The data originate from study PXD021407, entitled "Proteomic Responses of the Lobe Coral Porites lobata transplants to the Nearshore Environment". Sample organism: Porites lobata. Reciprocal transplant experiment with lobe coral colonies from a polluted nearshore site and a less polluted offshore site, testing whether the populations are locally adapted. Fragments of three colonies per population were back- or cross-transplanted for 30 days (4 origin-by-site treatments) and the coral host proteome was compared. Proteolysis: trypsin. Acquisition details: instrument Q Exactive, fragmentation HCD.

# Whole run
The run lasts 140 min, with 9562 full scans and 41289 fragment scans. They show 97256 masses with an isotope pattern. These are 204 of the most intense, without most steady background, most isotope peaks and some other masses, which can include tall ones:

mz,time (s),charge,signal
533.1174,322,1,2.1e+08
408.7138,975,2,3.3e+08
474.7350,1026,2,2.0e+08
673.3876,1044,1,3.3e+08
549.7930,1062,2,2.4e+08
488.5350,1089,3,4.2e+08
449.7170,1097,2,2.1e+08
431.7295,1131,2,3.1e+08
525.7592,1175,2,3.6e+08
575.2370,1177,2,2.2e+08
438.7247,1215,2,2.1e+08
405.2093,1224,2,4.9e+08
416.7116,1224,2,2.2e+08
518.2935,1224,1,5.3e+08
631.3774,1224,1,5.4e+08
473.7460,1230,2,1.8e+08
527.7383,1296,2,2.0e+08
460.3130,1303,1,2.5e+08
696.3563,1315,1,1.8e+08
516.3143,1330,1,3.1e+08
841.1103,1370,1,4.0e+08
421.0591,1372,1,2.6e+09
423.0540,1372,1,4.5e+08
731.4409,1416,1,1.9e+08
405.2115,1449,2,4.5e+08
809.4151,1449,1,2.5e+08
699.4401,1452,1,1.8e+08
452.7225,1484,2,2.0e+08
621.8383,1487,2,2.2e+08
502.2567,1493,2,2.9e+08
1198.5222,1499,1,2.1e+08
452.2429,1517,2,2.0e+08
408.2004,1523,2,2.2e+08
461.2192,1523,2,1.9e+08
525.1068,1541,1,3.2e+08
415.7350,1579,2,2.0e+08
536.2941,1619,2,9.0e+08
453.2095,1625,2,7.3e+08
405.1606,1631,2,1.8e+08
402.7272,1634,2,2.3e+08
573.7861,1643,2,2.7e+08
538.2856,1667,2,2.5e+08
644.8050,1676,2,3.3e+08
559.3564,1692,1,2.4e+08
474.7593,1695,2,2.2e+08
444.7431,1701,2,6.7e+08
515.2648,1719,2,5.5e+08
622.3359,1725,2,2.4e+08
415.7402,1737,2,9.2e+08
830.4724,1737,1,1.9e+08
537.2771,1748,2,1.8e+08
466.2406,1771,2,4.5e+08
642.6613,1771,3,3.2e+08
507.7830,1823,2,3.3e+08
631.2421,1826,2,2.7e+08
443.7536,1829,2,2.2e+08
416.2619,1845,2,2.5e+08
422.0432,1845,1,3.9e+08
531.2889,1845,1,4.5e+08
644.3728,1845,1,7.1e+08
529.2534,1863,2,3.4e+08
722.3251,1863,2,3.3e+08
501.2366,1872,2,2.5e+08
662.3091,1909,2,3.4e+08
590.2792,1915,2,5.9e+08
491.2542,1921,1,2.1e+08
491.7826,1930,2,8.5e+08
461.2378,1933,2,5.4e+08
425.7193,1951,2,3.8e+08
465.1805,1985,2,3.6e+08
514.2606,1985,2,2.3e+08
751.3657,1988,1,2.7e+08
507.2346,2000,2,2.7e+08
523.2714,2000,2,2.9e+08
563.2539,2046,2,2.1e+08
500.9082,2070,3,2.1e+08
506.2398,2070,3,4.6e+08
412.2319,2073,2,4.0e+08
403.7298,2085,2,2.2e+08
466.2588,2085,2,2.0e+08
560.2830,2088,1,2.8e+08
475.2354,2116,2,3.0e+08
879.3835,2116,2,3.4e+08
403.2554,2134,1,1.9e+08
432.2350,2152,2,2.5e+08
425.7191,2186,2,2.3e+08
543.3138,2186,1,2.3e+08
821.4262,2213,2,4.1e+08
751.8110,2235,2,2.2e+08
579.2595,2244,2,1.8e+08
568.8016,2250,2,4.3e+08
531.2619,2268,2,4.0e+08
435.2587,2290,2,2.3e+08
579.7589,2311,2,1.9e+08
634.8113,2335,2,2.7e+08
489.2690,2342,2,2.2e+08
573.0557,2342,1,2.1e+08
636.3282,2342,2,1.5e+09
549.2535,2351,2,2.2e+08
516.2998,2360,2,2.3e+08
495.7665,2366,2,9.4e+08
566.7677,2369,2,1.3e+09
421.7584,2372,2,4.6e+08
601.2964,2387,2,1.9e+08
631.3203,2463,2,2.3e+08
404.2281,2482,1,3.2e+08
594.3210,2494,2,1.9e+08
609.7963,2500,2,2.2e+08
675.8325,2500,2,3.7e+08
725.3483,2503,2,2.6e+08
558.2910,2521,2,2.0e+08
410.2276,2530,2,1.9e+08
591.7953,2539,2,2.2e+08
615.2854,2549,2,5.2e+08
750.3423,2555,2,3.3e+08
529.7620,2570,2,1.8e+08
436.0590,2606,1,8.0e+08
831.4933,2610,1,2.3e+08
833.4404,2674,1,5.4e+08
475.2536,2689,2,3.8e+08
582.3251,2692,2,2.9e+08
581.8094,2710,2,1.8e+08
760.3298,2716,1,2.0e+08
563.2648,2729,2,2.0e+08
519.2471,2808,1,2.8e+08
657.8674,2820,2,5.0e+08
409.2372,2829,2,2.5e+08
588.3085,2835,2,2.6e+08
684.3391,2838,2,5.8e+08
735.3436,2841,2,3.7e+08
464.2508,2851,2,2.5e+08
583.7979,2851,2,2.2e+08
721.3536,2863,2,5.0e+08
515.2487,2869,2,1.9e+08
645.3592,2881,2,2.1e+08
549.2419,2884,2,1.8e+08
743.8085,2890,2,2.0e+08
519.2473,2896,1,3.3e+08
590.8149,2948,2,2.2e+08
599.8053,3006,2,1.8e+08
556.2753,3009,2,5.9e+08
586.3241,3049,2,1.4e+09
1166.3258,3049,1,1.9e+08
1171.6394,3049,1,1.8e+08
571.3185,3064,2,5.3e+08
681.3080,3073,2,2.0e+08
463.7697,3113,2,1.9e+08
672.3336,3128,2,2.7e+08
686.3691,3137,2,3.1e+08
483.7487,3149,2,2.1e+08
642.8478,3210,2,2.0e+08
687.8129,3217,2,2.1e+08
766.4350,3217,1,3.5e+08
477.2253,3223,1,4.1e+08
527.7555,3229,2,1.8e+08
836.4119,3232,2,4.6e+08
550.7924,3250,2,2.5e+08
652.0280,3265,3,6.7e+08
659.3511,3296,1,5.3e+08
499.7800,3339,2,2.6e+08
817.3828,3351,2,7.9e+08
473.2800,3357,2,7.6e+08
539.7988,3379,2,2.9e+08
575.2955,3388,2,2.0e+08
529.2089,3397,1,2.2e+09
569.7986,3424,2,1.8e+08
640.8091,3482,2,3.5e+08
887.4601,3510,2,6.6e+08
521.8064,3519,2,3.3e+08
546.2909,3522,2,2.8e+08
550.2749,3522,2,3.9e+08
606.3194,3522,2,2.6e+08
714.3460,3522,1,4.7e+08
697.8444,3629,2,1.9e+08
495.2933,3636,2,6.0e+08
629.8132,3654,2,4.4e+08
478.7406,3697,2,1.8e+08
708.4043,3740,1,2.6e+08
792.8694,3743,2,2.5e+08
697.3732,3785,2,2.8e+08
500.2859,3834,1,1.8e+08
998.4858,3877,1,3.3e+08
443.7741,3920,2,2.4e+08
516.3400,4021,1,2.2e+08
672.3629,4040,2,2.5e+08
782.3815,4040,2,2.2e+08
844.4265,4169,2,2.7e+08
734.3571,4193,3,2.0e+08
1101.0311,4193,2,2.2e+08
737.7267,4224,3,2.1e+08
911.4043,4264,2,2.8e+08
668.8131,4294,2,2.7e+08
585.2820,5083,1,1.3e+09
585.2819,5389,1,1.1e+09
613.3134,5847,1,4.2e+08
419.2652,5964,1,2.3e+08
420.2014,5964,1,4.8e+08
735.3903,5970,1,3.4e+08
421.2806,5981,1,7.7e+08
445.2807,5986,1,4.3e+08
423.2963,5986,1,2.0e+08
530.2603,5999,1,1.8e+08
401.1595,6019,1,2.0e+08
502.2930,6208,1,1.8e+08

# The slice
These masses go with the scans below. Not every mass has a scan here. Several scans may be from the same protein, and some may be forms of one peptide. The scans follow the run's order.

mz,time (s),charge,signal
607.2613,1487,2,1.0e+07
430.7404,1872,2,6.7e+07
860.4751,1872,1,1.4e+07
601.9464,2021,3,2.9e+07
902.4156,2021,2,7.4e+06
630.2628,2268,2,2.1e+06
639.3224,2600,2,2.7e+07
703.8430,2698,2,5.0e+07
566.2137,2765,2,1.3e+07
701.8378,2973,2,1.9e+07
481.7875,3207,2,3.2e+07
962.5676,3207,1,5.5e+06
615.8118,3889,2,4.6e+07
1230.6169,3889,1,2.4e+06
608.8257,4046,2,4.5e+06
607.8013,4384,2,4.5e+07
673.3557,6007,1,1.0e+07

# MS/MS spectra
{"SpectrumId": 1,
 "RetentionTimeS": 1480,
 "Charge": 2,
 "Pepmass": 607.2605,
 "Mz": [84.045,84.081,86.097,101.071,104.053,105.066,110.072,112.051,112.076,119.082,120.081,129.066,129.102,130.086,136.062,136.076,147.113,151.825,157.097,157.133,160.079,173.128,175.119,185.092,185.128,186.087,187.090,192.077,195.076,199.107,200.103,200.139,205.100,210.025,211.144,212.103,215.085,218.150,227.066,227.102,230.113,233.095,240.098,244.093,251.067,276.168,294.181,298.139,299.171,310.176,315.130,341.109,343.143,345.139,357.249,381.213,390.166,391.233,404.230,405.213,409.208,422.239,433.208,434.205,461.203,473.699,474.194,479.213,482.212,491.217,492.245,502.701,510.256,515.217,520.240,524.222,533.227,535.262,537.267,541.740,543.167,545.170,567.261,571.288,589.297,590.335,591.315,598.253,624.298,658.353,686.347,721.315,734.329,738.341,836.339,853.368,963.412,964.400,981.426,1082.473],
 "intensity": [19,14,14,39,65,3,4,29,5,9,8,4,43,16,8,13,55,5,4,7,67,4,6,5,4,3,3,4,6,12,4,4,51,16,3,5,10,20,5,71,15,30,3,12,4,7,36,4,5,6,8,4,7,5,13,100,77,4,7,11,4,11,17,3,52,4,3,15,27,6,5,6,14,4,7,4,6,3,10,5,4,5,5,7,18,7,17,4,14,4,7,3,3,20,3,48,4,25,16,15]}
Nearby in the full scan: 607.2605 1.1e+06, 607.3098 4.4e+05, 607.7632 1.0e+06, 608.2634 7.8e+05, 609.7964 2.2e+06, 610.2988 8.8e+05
Explained peaks: 104.053 immonium M, 147.113 y1, 205.100 a2, 853.368 y7, 129.102 y1-18, 101.071 immonium Q, 294.181 y2, 233.095 b2, 482.212 y8-18^2, 964.400 y8-17, 738.341 y6, 84.045 immonium Q-17, 981.426 y8, 130.086 y1-17, 1082.473 y9, 84.081 immonium K-17, 624.298 y5, 422.239 y3, 405.213 y3-17, 537.267 y4, 215.085 b2-18, 120.081 immonium F, 404.230 y3-18, 343.143 b3-18, 520.240 y4-17, 491.217 y8^2, 533.227 y9-17^2, 345.139 internal TQD, 541.740 y9^2, 598.253 precursor-18^2, 963.412 y8-18, 836.339 y7-17, 721.315 y6-17
Call: MTQDNSDQFK
Confidence: confident
From: Protein disulfide-isomerase (PLOB_00018854, A0ABN8NJQ1)

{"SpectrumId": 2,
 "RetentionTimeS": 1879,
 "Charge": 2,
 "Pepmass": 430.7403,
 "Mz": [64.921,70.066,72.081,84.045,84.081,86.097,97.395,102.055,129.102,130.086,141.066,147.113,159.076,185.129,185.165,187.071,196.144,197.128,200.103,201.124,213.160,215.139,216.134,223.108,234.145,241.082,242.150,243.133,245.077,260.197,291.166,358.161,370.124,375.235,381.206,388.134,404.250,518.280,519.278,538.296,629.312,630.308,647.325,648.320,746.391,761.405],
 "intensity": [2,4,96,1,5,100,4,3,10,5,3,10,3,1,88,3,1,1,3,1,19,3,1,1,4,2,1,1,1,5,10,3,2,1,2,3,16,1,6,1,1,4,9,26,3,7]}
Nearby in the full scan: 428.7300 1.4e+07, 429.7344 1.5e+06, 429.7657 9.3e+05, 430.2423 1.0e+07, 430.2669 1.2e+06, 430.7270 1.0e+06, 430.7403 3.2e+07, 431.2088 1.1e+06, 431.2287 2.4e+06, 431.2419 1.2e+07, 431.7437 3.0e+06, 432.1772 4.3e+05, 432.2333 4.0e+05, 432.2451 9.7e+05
Explained peaks: 86.097 immonium L/I, 72.081 immonium V, 185.165 a2, 648.320 y6, 213.160 b2, 404.250 y4, 291.166 y3, 147.113 y1, 129.102 y1-18, 761.405 y7, 519.278 y5, 130.086 y1-17, 84.081 immonium K-17, 234.145 y2, 630.308 y6-18, 358.161 internal LED, 215.139 internal LE-28, 102.055 immonium E, 381.206 y7^2, 245.077 internal ED, 216.134 y2-18, 84.045 immonium E-18, 243.133 internal LE
Call: VLEDIGSK
Confidence: confident
From: Protein disulfide-isomerase (PLOB_00018854, A0ABN8NJQ1)

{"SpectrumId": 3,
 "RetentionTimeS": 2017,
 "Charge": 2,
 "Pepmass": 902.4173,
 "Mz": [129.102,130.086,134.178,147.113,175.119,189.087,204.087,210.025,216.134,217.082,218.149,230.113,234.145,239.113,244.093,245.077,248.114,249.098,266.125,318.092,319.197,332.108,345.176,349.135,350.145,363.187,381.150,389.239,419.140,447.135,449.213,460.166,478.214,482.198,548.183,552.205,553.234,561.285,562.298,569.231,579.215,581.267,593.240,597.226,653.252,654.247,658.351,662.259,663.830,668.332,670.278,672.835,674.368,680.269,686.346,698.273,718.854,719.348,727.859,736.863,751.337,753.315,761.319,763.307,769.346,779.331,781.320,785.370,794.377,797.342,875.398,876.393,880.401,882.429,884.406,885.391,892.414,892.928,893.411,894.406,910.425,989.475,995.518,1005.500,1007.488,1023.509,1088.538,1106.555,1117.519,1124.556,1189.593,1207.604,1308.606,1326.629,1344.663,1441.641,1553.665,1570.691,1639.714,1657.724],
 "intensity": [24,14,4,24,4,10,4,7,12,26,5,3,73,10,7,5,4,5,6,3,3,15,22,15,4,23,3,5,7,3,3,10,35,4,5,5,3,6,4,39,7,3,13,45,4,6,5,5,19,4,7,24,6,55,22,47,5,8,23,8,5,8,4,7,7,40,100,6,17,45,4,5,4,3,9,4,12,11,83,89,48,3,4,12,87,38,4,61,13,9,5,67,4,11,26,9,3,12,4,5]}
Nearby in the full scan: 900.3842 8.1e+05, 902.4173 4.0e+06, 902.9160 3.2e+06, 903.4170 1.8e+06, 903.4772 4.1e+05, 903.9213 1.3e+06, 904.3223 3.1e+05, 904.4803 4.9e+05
Explained peaks: 781.320 y7, 894.406 y8, 1007.488 y9, 893.411 precursor-18^2, 234.145 y2, 1207.604 y11, 1106.555 y10, 680.269 y6, 910.425 b8, 698.273 b6, 797.342 b7, 597.226 b5, 779.331 b7-18, 569.231 a5, 1023.509 b9, 478.214 y4, 1344.663 y12, 217.082 b2, 672.835 y12^2, 129.102 y1-18, 147.113 y1, 363.187 y3, 727.859 y13-18^2, 345.176 y3-18, 663.830 y12-18^2, 794.377 y14^2, 332.108 b3, 130.086 y1-17, 593.240 y5, 216.134 y2-18, 1570.691 b14, 892.414 b8-18, 1005.500 b9-18, 189.087 a2, 460.166 b4, 239.113 internal HT, 1124.556 b10, 1441.641 b13, 736.863 y13^2, 763.307 y7-18, 244.093 internal DQ, 579.215 b5-18, 670.278 a6, 419.140 internal TSDD, 769.346 a7, 266.125 internal QH, 785.370 y14-18^2, 876.393 y8-18, 1189.593 y11-18, 1657.724 b15, 662.259 y6-18, 245.077 internal ED, 1639.714 b15-18, 482.198 internal DQHT, 995.518 a9, 1308.606 b12-18, 1088.538 y10-18, 381.150 internal DQH, 989.475 y9-18, 1553.665 b14-17, 882.429 a8, 318.092 internal SDD, 447.135 internal SDDE
Call: SEDQHTVLITSDDESK
Confidence: confident
From: Protein disulfide-isomerase (PLOB_00018854, A0ABN8NJQ1)

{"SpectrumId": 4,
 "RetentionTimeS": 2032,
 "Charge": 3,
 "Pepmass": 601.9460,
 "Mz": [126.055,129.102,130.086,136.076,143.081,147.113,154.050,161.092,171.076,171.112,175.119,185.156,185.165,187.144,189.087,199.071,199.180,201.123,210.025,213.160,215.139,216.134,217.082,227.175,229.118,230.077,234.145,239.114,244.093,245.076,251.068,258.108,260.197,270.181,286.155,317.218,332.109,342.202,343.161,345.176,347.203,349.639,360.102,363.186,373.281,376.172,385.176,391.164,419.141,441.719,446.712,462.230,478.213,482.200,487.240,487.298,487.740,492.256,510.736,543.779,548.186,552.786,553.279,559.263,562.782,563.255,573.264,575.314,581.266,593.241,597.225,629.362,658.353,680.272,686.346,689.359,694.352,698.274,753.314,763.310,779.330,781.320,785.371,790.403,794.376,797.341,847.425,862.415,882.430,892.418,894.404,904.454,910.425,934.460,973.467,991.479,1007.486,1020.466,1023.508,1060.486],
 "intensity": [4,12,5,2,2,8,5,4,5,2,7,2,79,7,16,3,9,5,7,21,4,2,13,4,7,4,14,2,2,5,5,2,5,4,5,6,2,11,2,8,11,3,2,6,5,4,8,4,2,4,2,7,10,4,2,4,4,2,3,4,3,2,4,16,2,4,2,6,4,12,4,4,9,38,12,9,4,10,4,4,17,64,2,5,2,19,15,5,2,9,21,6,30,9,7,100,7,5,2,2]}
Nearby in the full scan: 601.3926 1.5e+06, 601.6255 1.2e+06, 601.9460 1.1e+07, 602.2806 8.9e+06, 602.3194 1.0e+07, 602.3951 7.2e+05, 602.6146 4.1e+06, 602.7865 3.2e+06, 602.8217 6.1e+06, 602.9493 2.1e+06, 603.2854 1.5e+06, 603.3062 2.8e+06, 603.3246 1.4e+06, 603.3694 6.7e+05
Same neutral mass as scan 3, in a different charge state and at about the same time. The peaks in common include that scan's y3, y4, y5, y6, y7, y8, y9 and y14^2.
Explained peaks: 781.320 y7, 680.272 y6, 910.425 b8, 894.404 y8, 797.341 b7, 779.330 b7-18, 189.087 a2, 234.145 y2, 217.082 b2, 593.241 y5, 129.102 y1-18, 478.213 y4, 698.274 b6, 892.418 b8-18, 147.113 y1, 345.176 y3-18, 1007.486 y9, 363.186 y3, 130.086 y1-17, 597.225 b5, 391.164 y7^2, 482.200 internal DQHT, 763.310 y7-18, 199.071 b2-18, 349.639 b6^2, 1023.508 b9, 419.141 internal TSDD, 332.109 b3, 446.712 b8-18^2, 216.134 y2-18, 785.371 y14-18^2, 882.430 a8, 794.376 y14^2, 562.782 b10^2, 360.102 internal DDE
Call: SEDQHTVLITSDDESK
Confidence: confident
From: Protein disulfide-isomerase (PLOB_00018854, A0ABN8NJQ1)
Likely co-fragmented peptide: VIGSGTNLDTAR/2 at m/z 602.32, with 175.119 y1, 213.160 b2, 270.181 b3, 347.203 y3, 462.230 y4, 575.314 y5, 689.359 y6, 790.403 y7, 847.425 y8, 934.460 y9, 991.479 y10

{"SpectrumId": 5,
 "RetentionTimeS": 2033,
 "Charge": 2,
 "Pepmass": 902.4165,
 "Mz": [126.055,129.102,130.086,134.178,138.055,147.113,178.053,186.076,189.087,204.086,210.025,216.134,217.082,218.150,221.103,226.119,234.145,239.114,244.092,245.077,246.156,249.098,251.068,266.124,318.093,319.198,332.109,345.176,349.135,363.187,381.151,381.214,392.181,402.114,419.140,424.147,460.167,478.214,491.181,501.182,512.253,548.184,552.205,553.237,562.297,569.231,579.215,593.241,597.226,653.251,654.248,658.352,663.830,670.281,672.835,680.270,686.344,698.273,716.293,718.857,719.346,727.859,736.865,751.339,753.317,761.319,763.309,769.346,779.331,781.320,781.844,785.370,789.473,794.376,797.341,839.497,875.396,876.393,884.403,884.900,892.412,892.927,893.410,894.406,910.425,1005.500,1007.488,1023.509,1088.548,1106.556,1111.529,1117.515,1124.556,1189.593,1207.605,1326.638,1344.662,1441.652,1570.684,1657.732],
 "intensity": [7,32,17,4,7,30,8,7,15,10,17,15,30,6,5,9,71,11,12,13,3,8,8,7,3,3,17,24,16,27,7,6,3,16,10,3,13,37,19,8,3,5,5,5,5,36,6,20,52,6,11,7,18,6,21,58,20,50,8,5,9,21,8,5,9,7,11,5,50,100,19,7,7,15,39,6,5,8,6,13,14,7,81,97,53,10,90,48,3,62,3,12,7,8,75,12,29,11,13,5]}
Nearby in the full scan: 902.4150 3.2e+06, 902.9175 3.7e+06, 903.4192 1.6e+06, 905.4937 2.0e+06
Same precursor as scan 3 and at about the same time. Recurring here: that scan's y8, y9, y10, y11, y12, y12^2, y13^2 and y14^2.
Explained peaks: 781.320 y7, 894.406 y8, 1007.488 y9, 893.410 precursor-18^2, 1207.605 y11, 234.145 y2, 1106.556 y10, 680.270 y6, 910.425 b8, 597.226 b5, 779.331 b7-18, 698.273 b6, 1023.509 b9, 797.341 b7, 478.214 y4, 569.231 a5, 129.102 y1-18, 217.082 b2, 147.113 y1, 1344.662 y12, 363.187 y3, 345.176 y3-18, 727.859 y13-18^2, 672.835 y12^2, 593.241 y5, 663.830 y12-18^2, 332.109 b3, 130.086 y1-17, 794.376 y14^2, 189.087 a2, 216.134 y2-18, 892.412 b8-18, 245.077 internal ED, 1570.684 b14, 460.167 b4, 244.092 internal DQ, 763.309 y7-18, 1441.652 b13, 239.114 internal HT, 1005.500 b9-18, 419.140 internal TSDD, 1189.593 y11-18, 876.393 y8-18, 736.865 y13^2, 266.124 internal QH, 1124.556 b10, 785.370 y14-18^2, 381.151 internal DQH, 670.281 a6, 579.215 b5-18, 769.346 a7, 221.103 internal HT-18, 512.253 b9^2, 1088.548 y10-18, 318.093 internal SDD
Call: SEDQHTVLITSDDESK
Confidence: confident
From: Protein disulfide-isomerase (PLOB_00018854, A0ABN8NJQ1)

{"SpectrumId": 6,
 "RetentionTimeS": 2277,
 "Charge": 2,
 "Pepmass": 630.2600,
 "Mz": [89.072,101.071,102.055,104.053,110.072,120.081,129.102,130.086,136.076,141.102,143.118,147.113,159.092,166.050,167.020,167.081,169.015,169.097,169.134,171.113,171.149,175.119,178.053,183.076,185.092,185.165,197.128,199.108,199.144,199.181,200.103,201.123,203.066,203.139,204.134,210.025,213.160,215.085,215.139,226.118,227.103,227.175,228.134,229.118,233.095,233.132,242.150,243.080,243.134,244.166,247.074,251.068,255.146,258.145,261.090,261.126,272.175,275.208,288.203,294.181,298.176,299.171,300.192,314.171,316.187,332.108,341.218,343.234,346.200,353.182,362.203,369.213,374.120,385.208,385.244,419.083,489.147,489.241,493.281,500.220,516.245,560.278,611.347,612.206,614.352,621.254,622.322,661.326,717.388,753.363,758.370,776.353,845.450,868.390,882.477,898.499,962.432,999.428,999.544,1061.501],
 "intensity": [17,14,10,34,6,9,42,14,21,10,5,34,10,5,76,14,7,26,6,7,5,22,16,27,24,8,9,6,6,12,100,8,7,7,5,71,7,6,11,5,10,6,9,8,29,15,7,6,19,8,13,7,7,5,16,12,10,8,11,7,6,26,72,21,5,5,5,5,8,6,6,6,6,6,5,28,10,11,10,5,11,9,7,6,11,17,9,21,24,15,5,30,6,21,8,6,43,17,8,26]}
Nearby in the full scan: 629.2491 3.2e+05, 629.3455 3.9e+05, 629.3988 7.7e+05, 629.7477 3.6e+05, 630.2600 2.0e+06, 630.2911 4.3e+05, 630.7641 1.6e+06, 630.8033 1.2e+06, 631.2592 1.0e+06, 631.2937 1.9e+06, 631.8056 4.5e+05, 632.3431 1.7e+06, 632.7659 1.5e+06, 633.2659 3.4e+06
Explained peaks: 129.102 y1-18, 104.053 immonium M, 147.113 y1, 233.095 a2, 868.390 y7, 999.428 y8, 621.254 precursor-18^2, 261.090 b2, 753.363 y6, 130.086 y1-17, 102.055 a1, 489.147 b4-18, 493.281 y4, 622.322 y5, 275.208 y2, 374.120 b3-18, 243.080 b2-18, 500.220 y8^2
Call: EMMDMESMKK
Confidence: confident
From: Protein disulfide-isomerase (PLOB_00018854, A0ABN8NJQ1)
Likely co-fragmented peptide: AQVWDTAGQER/2 at m/z 630.80, with 175.119 y1, 200.103 b2, 299.171 b3, 489.241 y4, 560.278 y5, 661.326 y6, 776.353 y7, 962.432 y8, 1061.501 y9

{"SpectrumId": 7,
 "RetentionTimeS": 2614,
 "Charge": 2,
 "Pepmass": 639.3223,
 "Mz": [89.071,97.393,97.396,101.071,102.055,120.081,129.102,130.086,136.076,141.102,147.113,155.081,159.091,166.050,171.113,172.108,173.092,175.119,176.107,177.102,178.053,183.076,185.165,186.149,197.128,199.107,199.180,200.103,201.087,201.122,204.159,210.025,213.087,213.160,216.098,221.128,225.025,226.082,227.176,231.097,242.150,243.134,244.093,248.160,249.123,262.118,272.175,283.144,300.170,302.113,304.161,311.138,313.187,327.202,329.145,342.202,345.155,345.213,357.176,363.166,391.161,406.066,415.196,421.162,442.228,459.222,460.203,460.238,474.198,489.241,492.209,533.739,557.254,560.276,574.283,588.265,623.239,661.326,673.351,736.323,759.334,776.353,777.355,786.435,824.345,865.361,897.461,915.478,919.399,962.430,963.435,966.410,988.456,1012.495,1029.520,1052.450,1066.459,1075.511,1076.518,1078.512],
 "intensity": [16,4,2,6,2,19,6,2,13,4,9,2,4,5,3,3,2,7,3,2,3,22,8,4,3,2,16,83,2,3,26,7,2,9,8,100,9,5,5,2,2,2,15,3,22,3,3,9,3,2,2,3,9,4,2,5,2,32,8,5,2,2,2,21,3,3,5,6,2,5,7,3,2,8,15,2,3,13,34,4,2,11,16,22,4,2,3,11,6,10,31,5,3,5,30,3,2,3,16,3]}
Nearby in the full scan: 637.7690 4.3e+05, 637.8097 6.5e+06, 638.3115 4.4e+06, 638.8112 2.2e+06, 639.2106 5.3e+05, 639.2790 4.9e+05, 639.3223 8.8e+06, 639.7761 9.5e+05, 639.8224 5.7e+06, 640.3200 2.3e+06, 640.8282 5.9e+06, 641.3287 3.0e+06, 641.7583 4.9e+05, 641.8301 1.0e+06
Explained peaks: 221.128 a2, 673.351 y6, 345.213 y3, 1029.520 y9, 249.123 b2, 786.435 y7, 120.081 immonium F, 574.283 y5, 915.478 y8, 147.113 y1, 357.176 internal NEI, 492.209 b4, 460.238 y4, 129.102 y1-18, 342.202 internal EIV, 363.166 b3, 1012.495 y9-17, 327.202 y3-18, 248.160 y2, 897.461 y8-18, 442.228 y4-18, 102.055 immonium E, 329.145 internal VND, 391.161 internal FNE, 474.198 b4-18, 557.254 y5-17, 130.086 y1-17, 588.265 b5-17, 345.155 b3-18
Call: TFNEIVNDPTK
Confidence: confident
From: Protein disulfide-isomerase (PLOB_00018854, A0ABN8NJQ1)

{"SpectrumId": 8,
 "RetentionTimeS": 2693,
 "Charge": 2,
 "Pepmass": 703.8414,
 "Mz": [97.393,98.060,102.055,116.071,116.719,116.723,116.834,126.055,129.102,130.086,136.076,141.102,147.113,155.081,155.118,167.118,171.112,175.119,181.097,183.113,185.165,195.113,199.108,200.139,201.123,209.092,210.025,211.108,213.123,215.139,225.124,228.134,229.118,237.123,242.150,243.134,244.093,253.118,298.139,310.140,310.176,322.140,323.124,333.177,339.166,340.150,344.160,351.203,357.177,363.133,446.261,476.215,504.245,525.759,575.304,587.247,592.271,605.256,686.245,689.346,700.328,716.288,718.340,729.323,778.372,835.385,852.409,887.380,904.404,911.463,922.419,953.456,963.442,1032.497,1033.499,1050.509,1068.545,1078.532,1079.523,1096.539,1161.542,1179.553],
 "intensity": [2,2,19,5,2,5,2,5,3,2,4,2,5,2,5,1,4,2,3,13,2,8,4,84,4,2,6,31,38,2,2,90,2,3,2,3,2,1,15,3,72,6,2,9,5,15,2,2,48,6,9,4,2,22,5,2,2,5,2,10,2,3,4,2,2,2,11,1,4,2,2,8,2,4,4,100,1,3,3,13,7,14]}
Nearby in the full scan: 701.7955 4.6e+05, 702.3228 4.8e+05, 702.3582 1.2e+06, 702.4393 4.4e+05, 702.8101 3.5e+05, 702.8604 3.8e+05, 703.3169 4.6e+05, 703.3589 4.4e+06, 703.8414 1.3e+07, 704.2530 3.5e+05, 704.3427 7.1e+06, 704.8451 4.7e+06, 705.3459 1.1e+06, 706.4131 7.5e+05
Explained peaks: 1050.509 y9, 228.134 b2, 200.139 a2, 357.177 b3, 211.108 b2-17, 525.759 y9^2, 102.055 immonium E, 340.150 b3-17, 1179.553 y10, 852.409 y7, 689.346 y6, 446.261 y4, 333.177 y3, 953.456 y8, 1161.542 y10-18, 147.113 y1, 339.166 b3-18, 605.256 internal PTYNE, 575.304 y5, 136.076 immonium Y, 1033.499 y9-18 isotope, 199.108 internal PT, 171.112 internal LG, 476.215 internal PTYN, 1032.497 y9-18, 718.340 b6, 129.102 y1-18, 243.134 internal LE, 181.097 internal PT-18, 130.086 y1-17, 700.328 b6-18, 215.139 internal LE-28, 244.093 internal NE, 835.385 y7-17, 225.124 internal LE-18
Call: NLEPTYNELGEK
Confidence: confident
From: Protein disulfide-isomerase (PLOB_00018854, A0ABN8NJQ1)

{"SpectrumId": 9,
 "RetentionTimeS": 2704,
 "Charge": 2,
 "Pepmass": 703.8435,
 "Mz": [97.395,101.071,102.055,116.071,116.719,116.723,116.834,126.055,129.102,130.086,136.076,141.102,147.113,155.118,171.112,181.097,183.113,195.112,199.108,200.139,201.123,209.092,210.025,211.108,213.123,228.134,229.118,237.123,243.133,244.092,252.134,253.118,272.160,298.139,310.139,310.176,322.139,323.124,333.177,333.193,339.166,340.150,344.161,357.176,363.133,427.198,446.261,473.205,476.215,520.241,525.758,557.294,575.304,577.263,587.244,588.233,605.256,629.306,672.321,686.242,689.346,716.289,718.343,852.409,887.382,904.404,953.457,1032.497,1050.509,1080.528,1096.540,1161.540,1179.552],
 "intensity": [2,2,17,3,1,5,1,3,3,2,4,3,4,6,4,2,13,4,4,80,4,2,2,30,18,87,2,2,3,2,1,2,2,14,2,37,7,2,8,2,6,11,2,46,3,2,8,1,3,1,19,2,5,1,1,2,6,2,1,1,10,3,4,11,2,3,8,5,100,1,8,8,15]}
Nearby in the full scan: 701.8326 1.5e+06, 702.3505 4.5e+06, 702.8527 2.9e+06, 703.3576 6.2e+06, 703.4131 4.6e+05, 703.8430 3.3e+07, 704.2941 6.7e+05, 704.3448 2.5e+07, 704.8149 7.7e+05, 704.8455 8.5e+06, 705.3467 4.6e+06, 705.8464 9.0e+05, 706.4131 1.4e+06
The same precursor as scan 8 and at about the same time. The peaks in common include scan 8's y4, y5, y6, y7, y8, y9, y9^2 and y10.
Explained peaks: 1050.509 y9, 228.134 b2, 200.139 a2, 357.176 b3, 211.108 b2-17, 525.758 y9^2, 102.055 immonium E, 1179.552 y10, 340.150 b3-17, 852.409 y7, 689.346 y6, 446.261 y4, 1161.540 y10-18, 953.457 y8, 333.177 y3, 339.166 b3-18, 605.256 internal PTYNE, 575.304 y5, 1032.497 y9-18, 147.113 y1, 718.343 b6, 136.076 immonium Y, 199.108 internal PT, 171.112 internal LG, 129.102 y1-18, 243.133 internal LE, 476.215 internal PTYN, 130.086 y1-17, 181.097 internal PT-18, 557.294 y5-18, 244.092 internal NE, 672.321 y6-17, 520.241 internal YNEL
Call: NLEPTYNELGEK
Confidence: confident
From: Protein disulfide-isomerase (PLOB_00018854, A0ABN8NJQ1)

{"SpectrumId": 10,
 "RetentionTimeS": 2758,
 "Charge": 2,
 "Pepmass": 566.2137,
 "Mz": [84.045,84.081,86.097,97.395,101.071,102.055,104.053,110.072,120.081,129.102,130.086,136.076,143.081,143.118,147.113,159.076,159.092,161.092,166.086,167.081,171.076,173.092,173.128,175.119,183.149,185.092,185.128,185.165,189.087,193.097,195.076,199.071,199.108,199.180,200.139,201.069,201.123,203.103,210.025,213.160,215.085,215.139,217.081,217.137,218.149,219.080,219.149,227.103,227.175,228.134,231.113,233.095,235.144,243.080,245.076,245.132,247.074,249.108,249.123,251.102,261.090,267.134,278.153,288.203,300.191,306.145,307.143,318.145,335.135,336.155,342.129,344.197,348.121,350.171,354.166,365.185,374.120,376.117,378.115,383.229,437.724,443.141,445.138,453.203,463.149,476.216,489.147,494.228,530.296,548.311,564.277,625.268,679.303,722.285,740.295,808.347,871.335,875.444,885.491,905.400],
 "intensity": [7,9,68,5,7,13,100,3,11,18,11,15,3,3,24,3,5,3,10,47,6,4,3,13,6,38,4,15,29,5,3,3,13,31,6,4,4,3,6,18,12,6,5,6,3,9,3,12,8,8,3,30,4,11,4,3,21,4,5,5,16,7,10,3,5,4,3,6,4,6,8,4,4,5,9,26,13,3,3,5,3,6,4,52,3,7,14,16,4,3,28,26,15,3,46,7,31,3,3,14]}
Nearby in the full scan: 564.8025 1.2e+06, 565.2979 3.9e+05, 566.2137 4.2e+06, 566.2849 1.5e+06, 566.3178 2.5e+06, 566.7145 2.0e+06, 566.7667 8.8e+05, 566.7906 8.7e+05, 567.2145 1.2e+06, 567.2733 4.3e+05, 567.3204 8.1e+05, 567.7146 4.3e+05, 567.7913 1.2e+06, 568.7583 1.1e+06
Relative to scan 6, this peptide measures about 128.09 Da lighter. The peaks in common include scan 6's b2 and y1. Shifted by that mass: scan 6's y4 to 365.185 (y3 here), y5 to 494.228 (y4 here), y6 to 625.268 (y5 here), y7 to 740.295 (y6 here), y8 to 871.335 (y7 here).
Explained peaks: 104.053 immonium M, 740.295 y6, 871.335 y7, 233.095 a2, 625.268 y5, 365.185 y3, 147.113 y1, 129.102 y1-18, 261.090 b2, 494.228 y4, 489.147 b4-18, 374.120 b3-18, 102.055 a1, 243.080 b2-18, 130.086 y1-17, 278.153 y2, 84.081 immonium K-17, 476.216 y4-18, 84.045 immonium E-18, 348.121 internal MES, 378.115 internal MMD, 463.149 internal DMES, 376.117 internal DME, 722.285 y6-18
Call: EMMDMESMK
Confidence: confident
From: Protein disulfide-isomerase (PLOB_00018854, A0ABN8NJQ1)

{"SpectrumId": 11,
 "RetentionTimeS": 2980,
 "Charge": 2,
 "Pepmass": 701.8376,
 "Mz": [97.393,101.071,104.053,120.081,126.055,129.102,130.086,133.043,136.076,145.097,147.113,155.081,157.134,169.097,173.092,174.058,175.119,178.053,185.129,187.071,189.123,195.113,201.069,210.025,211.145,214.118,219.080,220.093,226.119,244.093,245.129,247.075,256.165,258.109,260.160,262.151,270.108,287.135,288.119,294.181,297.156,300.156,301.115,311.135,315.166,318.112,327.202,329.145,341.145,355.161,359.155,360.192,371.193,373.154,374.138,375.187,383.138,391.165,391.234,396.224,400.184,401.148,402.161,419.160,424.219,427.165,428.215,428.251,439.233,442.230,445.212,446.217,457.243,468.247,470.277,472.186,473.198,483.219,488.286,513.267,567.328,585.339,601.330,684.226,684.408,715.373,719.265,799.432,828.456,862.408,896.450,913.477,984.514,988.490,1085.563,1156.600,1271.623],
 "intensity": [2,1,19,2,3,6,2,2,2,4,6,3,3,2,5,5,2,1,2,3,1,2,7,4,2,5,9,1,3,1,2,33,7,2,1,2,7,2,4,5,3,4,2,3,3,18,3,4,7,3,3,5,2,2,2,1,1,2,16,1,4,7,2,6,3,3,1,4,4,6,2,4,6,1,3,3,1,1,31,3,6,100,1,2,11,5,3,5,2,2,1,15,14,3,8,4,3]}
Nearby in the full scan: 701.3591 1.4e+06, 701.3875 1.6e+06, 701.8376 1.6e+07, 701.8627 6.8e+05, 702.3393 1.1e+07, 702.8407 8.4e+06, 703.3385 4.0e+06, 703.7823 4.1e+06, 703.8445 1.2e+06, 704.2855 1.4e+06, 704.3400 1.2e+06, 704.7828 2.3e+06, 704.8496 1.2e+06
Explained peaks: 585.339 y5, 247.075 b2, 488.286 y4, 104.053 immonium M, 318.112 b3, 391.234 y3, 913.477 y8, 984.514 y9, 684.408 y6, 219.080 a2, 1085.563 y10, 270.108 internal DAT-18, 401.148 b4-18, 457.243 y8^2, 147.113 y1, 419.160 b4, 129.102 y1-18, 173.092 internal AT, 799.432 y7, 294.181 y2, 439.233 internal PPPF, 288.119 internal DAT, 145.097 internal AT-28, 1156.600 y11, 329.145 internal NDV, 400.184 internal ANDV, 472.186 b5-18, 359.155 internal DATA, 155.081 internal AT-18, 1271.623 y12, 470.277 y4-18, 719.265 b7, 187.071 internal DA, 391.165 a4, 195.113 internal PP, 301.115 internal AND, 120.081 immonium F, 402.161 internal TAND, 130.086 y1-17, 287.135 internal TAN, 245.129 internal PF, 896.450 y8-17
Call: MDATANDVPPPFK
Confidence: confident
From: Protein disulfide-isomerase (PLOB_00018854, A0ABN8NJQ1)

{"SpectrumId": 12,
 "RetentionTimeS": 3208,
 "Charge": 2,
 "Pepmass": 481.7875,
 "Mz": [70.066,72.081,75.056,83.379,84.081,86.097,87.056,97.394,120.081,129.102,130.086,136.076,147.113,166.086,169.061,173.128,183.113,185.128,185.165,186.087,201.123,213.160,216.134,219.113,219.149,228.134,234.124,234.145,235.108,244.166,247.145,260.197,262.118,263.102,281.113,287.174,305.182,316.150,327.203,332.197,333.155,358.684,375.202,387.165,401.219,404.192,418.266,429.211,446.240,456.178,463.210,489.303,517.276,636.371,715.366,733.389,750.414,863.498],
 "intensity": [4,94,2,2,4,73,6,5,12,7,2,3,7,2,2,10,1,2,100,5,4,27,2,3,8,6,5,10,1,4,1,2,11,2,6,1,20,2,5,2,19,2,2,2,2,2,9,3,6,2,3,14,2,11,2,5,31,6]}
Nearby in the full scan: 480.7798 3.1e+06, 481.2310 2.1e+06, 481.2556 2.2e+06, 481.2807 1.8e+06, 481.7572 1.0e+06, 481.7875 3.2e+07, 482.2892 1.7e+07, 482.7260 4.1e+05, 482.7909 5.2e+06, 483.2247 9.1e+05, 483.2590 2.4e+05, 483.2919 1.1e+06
Explained peaks: 185.165 a2, 72.081 immonium V, 86.097 immonium L/I, 750.414 y7, 213.160 b2, 305.182 y3, 333.155 internal NFA, 489.303 y5, 120.081 immonium F, 636.371 y6, 262.118 internal NF, 234.145 y2, 418.266 y4, 147.113 y1, 129.102 y1-18, 228.134 internal LN, 446.240 internal LNFA, 863.498 y8, 87.056 immonium N, 234.124 internal NF-28, 327.203 b3, 733.389 y7-17, 201.123 y4-17^2, 84.081 immonium K-17, 219.113 internal FA, 185.128 internal AI, 332.197 internal FAI, 130.086 y1-17, 216.134 y2-18, 375.202 internal LNF, 287.174 y3-18
Call: VLNFAIASK
Confidence: confident
From: Protein disulfide-isomerase (PLOB_00018854, A0ABN8NJQ1)

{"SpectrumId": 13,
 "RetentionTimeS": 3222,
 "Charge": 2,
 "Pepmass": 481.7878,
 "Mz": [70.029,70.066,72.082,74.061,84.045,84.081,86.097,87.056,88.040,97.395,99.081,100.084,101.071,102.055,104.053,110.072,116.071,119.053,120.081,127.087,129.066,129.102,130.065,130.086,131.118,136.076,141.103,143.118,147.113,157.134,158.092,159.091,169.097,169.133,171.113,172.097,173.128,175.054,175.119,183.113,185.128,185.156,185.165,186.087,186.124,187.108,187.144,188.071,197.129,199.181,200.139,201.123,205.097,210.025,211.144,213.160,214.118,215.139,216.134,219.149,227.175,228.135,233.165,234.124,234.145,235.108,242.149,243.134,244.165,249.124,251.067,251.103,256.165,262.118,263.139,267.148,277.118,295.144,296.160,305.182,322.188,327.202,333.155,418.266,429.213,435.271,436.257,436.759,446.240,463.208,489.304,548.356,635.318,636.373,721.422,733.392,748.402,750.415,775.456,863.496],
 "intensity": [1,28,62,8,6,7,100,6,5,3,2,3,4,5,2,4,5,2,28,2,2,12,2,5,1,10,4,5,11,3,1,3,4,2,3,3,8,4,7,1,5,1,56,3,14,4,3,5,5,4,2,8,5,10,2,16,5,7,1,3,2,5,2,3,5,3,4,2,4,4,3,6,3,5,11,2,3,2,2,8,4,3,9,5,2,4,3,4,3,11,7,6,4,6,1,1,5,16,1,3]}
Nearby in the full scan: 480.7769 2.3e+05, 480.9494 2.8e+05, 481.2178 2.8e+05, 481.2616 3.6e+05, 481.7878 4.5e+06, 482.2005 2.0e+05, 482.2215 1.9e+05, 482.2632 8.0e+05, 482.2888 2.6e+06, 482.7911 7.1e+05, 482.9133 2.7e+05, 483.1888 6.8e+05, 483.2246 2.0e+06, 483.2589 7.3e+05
Same precursor as scan 12 and at about the same time. The peaks in common include scan 12's y1, y2, y3, y4, y5, y6, y7 and y8.
Explained peaks: 86.097 immonium L/I, 72.082 immonium V, 185.165 a2, 120.081 immonium F, 213.160 b2, 750.415 y7, 129.102 y1-18, 147.113 y1, 333.155 internal NFA, 305.182 y3, 201.123 y4-17^2, 84.081 immonium K-17, 489.304 y5, 636.373 y6, 87.056 immonium N, 185.128 internal AI, 262.118 internal NF, 418.266 y4, 228.135 internal LN, 234.145 y2, 130.086 y1-17, 863.496 y8, 327.202 b3, 157.134 internal AI-28, 234.124 internal NF-28, 446.240 internal LNFA, 256.165 internal AIA, 200.139 internal LN-28, 733.392 y7-17, 216.134 y2-18
Call: VLNFAIASK
Confidence: confident
From: Protein disulfide-isomerase (PLOB_00018854, A0ABN8NJQ1)

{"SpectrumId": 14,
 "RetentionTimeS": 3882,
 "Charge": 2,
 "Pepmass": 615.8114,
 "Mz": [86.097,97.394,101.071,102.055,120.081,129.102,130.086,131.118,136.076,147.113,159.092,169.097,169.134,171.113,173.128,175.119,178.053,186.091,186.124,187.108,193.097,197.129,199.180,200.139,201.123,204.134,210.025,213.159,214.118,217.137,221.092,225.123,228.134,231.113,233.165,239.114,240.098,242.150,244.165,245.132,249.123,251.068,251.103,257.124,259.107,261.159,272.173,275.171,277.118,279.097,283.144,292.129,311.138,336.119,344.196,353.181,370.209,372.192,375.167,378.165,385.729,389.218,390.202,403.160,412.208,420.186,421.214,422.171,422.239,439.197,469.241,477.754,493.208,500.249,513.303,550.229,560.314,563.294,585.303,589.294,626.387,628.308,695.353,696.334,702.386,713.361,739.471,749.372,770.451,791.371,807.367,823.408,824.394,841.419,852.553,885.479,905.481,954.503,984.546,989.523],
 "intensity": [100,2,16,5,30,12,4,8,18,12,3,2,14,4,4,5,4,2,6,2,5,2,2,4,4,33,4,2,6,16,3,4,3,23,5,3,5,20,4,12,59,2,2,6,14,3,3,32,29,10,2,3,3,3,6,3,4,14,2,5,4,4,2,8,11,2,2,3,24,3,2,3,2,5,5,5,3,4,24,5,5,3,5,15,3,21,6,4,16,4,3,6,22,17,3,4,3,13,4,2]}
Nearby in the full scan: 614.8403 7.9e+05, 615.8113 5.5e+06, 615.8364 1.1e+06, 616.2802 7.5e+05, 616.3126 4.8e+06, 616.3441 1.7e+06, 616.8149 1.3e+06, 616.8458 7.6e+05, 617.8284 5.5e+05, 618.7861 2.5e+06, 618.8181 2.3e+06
Explained peaks: 86.097 immonium L/I, 249.123 a2, 204.134 y2, 275.171 y3, 120.081 immonium F, 277.118 b2, 422.239 y4, 585.303 y5, 824.394 y7-17, 713.361 y6, 242.150 internal LQ, 136.076 immonium Y, 841.419 y7, 101.071 immonium Q, 696.334 y6-17, 372.192 b3-18, 259.107 b2-18, 954.503 y8, 129.102 y1-18, 147.113 y1, 257.124 internal QQ, 186.124 y2-18, 102.055 a1, 500.249 b4-18, 233.165 internal FL-28, 791.371 b6-18, 130.086 y1-17, 389.218 internal FLQ, 370.209 internal LQQ, 439.197 internal QYF, 292.129 internal QY, 477.754 y8^2, 628.308 b5-18, 261.159 internal FL, 311.138 internal YF, 283.144 internal YF-28, 420.186 internal QQY, 469.241 y8-17^2, 187.108 y2-17, 390.202 b3, 421.214 y7^2
Call: EFLQQYFAGK
Confidence: confident
From: Protein disulfide-isomerase (PLOB_00018854, A0ABN8NJQ1)

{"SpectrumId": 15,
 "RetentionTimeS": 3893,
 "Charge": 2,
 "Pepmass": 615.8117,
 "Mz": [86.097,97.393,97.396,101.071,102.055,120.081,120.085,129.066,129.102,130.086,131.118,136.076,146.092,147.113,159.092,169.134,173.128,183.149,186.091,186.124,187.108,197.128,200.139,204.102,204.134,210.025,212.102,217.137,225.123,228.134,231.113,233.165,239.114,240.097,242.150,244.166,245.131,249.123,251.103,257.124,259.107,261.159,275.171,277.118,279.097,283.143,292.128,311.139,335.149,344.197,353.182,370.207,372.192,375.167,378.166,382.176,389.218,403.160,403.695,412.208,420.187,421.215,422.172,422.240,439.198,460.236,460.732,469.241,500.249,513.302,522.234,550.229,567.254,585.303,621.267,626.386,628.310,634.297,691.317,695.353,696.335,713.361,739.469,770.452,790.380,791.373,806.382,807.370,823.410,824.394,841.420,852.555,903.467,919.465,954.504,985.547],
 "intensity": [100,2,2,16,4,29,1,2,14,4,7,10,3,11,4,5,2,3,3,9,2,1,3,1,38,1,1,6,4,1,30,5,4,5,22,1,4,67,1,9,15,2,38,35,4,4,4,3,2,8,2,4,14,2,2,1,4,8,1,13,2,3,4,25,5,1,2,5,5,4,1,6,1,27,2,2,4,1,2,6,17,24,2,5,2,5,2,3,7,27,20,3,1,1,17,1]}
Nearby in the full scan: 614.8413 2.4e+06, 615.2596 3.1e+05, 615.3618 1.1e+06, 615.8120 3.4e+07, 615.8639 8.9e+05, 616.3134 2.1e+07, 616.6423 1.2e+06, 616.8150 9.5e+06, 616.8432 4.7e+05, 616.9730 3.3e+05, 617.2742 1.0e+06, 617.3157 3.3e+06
Same precursor as scan 14 and at about the same time. Recurring here: that scan's y2, y3, y4, y5, y6, y7, y7^2 and y8.
Explained peaks: 86.097 immonium L/I, 249.123 a2, 204.134 y2, 275.171 y3, 277.118 b2, 120.081 immonium F, 824.394 y7-17, 585.303 y5, 422.240 y4, 713.361 y6, 242.150 internal LQ, 841.420 y7, 696.335 y6-17, 954.504 y8, 101.071 immonium Q, 259.107 b2-18, 129.102 y1-18, 372.192 b3-18, 147.113 y1, 136.076 immonium Y, 257.124 internal QQ, 186.124 y2-18, 439.198 internal QYF, 233.165 internal FL-28, 469.241 y8-17^2, 500.249 b4-18, 791.373 b6-18, 102.055 a1, 130.086 y1-17, 370.207 internal LQQ, 389.218 internal FLQ, 628.310 b5-18, 292.128 internal QY, 283.143 internal YF-28, 311.139 internal YF, 421.215 y7^2, 129.066 internal AG, 187.108 y2-17, 420.187 internal QQY, 261.159 internal FL, 567.254 internal QQYF, 382.176 internal YFA
Call: EFLQQYFAGK
Confidence: confident
From: Protein disulfide-isomerase (PLOB_00018854, A0ABN8NJQ1)

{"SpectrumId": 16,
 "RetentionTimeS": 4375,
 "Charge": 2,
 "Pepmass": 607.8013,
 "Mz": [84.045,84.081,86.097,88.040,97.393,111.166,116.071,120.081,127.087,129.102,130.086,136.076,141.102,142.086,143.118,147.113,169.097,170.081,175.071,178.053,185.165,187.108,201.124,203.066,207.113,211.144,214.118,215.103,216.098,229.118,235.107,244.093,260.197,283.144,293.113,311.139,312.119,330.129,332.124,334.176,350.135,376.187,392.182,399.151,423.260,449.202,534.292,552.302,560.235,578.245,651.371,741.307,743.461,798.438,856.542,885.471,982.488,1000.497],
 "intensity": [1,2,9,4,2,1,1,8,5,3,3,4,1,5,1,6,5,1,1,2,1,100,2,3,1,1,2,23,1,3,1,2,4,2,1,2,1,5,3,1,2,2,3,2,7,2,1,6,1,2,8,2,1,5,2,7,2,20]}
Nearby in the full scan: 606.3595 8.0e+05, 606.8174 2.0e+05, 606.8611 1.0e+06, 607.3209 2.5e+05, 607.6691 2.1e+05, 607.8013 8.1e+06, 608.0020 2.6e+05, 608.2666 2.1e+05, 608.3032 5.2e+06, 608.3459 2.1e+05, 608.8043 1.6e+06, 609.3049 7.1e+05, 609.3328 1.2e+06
Explained peaks: no ion series assigned
Call: unidentified

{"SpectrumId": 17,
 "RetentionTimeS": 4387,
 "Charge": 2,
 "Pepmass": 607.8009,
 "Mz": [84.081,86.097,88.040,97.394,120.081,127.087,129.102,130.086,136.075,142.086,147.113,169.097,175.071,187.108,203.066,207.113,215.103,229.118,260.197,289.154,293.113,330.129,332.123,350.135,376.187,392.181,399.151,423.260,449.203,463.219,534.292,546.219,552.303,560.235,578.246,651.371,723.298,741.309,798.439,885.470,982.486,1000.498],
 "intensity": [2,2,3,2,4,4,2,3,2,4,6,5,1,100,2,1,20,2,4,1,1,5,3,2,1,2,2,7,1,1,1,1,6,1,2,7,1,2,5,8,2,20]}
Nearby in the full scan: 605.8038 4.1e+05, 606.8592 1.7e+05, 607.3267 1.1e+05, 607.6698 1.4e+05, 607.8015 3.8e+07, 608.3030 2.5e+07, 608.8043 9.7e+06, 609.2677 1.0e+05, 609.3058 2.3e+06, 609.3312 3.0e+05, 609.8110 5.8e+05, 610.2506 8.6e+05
Explained peaks: no ion series assigned
Call: unidentified

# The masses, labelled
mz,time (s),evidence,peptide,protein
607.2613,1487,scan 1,MTQDNSDQFK,Protein disulfide-isomerase (A0ABN8NJQ1)
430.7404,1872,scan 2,VLEDIGSK,Protein disulfide-isomerase (A0ABN8NJQ1)
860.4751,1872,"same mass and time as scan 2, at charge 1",VLEDIGSK,Protein disulfide-isomerase (A0ABN8NJQ1)
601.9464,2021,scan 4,SEDQHTVLITSDDESK,Protein disulfide-isomerase (A0ABN8NJQ1)
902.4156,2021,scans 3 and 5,SEDQHTVLITSDDESK,Protein disulfide-isomerase (A0ABN8NJQ1)
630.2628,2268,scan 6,EMMDMESMKK,Protein disulfide-isomerase (A0ABN8NJQ1)
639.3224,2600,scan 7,TFNEIVNDPTK,Protein disulfide-isomerase (A0ABN8NJQ1)
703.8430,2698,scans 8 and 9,NLEPTYNELGEK,Protein disulfide-isomerase (A0ABN8NJQ1)
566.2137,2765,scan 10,EMMDMESMK,Protein disulfide-isomerase (A0ABN8NJQ1)
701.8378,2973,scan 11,MDATANDVPPPFK,Protein disulfide-isomerase (A0ABN8NJQ1)
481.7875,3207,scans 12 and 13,VLNFAIASK,Protein disulfide-isomerase (A0ABN8NJQ1)
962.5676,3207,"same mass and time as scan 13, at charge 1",VLNFAIASK,Protein disulfide-isomerase (A0ABN8NJQ1)
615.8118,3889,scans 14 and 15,EFLQQYFAGK,Protein disulfide-isomerase (A0ABN8NJQ1)
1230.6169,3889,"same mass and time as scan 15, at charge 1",EFLQQYFAGK,Protein disulfide-isomerase (A0ABN8NJQ1)
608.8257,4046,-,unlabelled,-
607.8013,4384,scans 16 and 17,unlabelled,-
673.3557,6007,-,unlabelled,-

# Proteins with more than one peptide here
- Scans 1, 2, 3, 4, 5, 6, 7, 8, 9, 10, 11, 12, 13, 14 and 15: 10 peptides of Protein disulfide-isomerase (PLOB_00018854, A0ABN8NJQ1). These scans cover residues 135-144, 242-251, 288-296, 302-325, 339-348, 373-383, 399-410 and 422-434 of its 497 residues.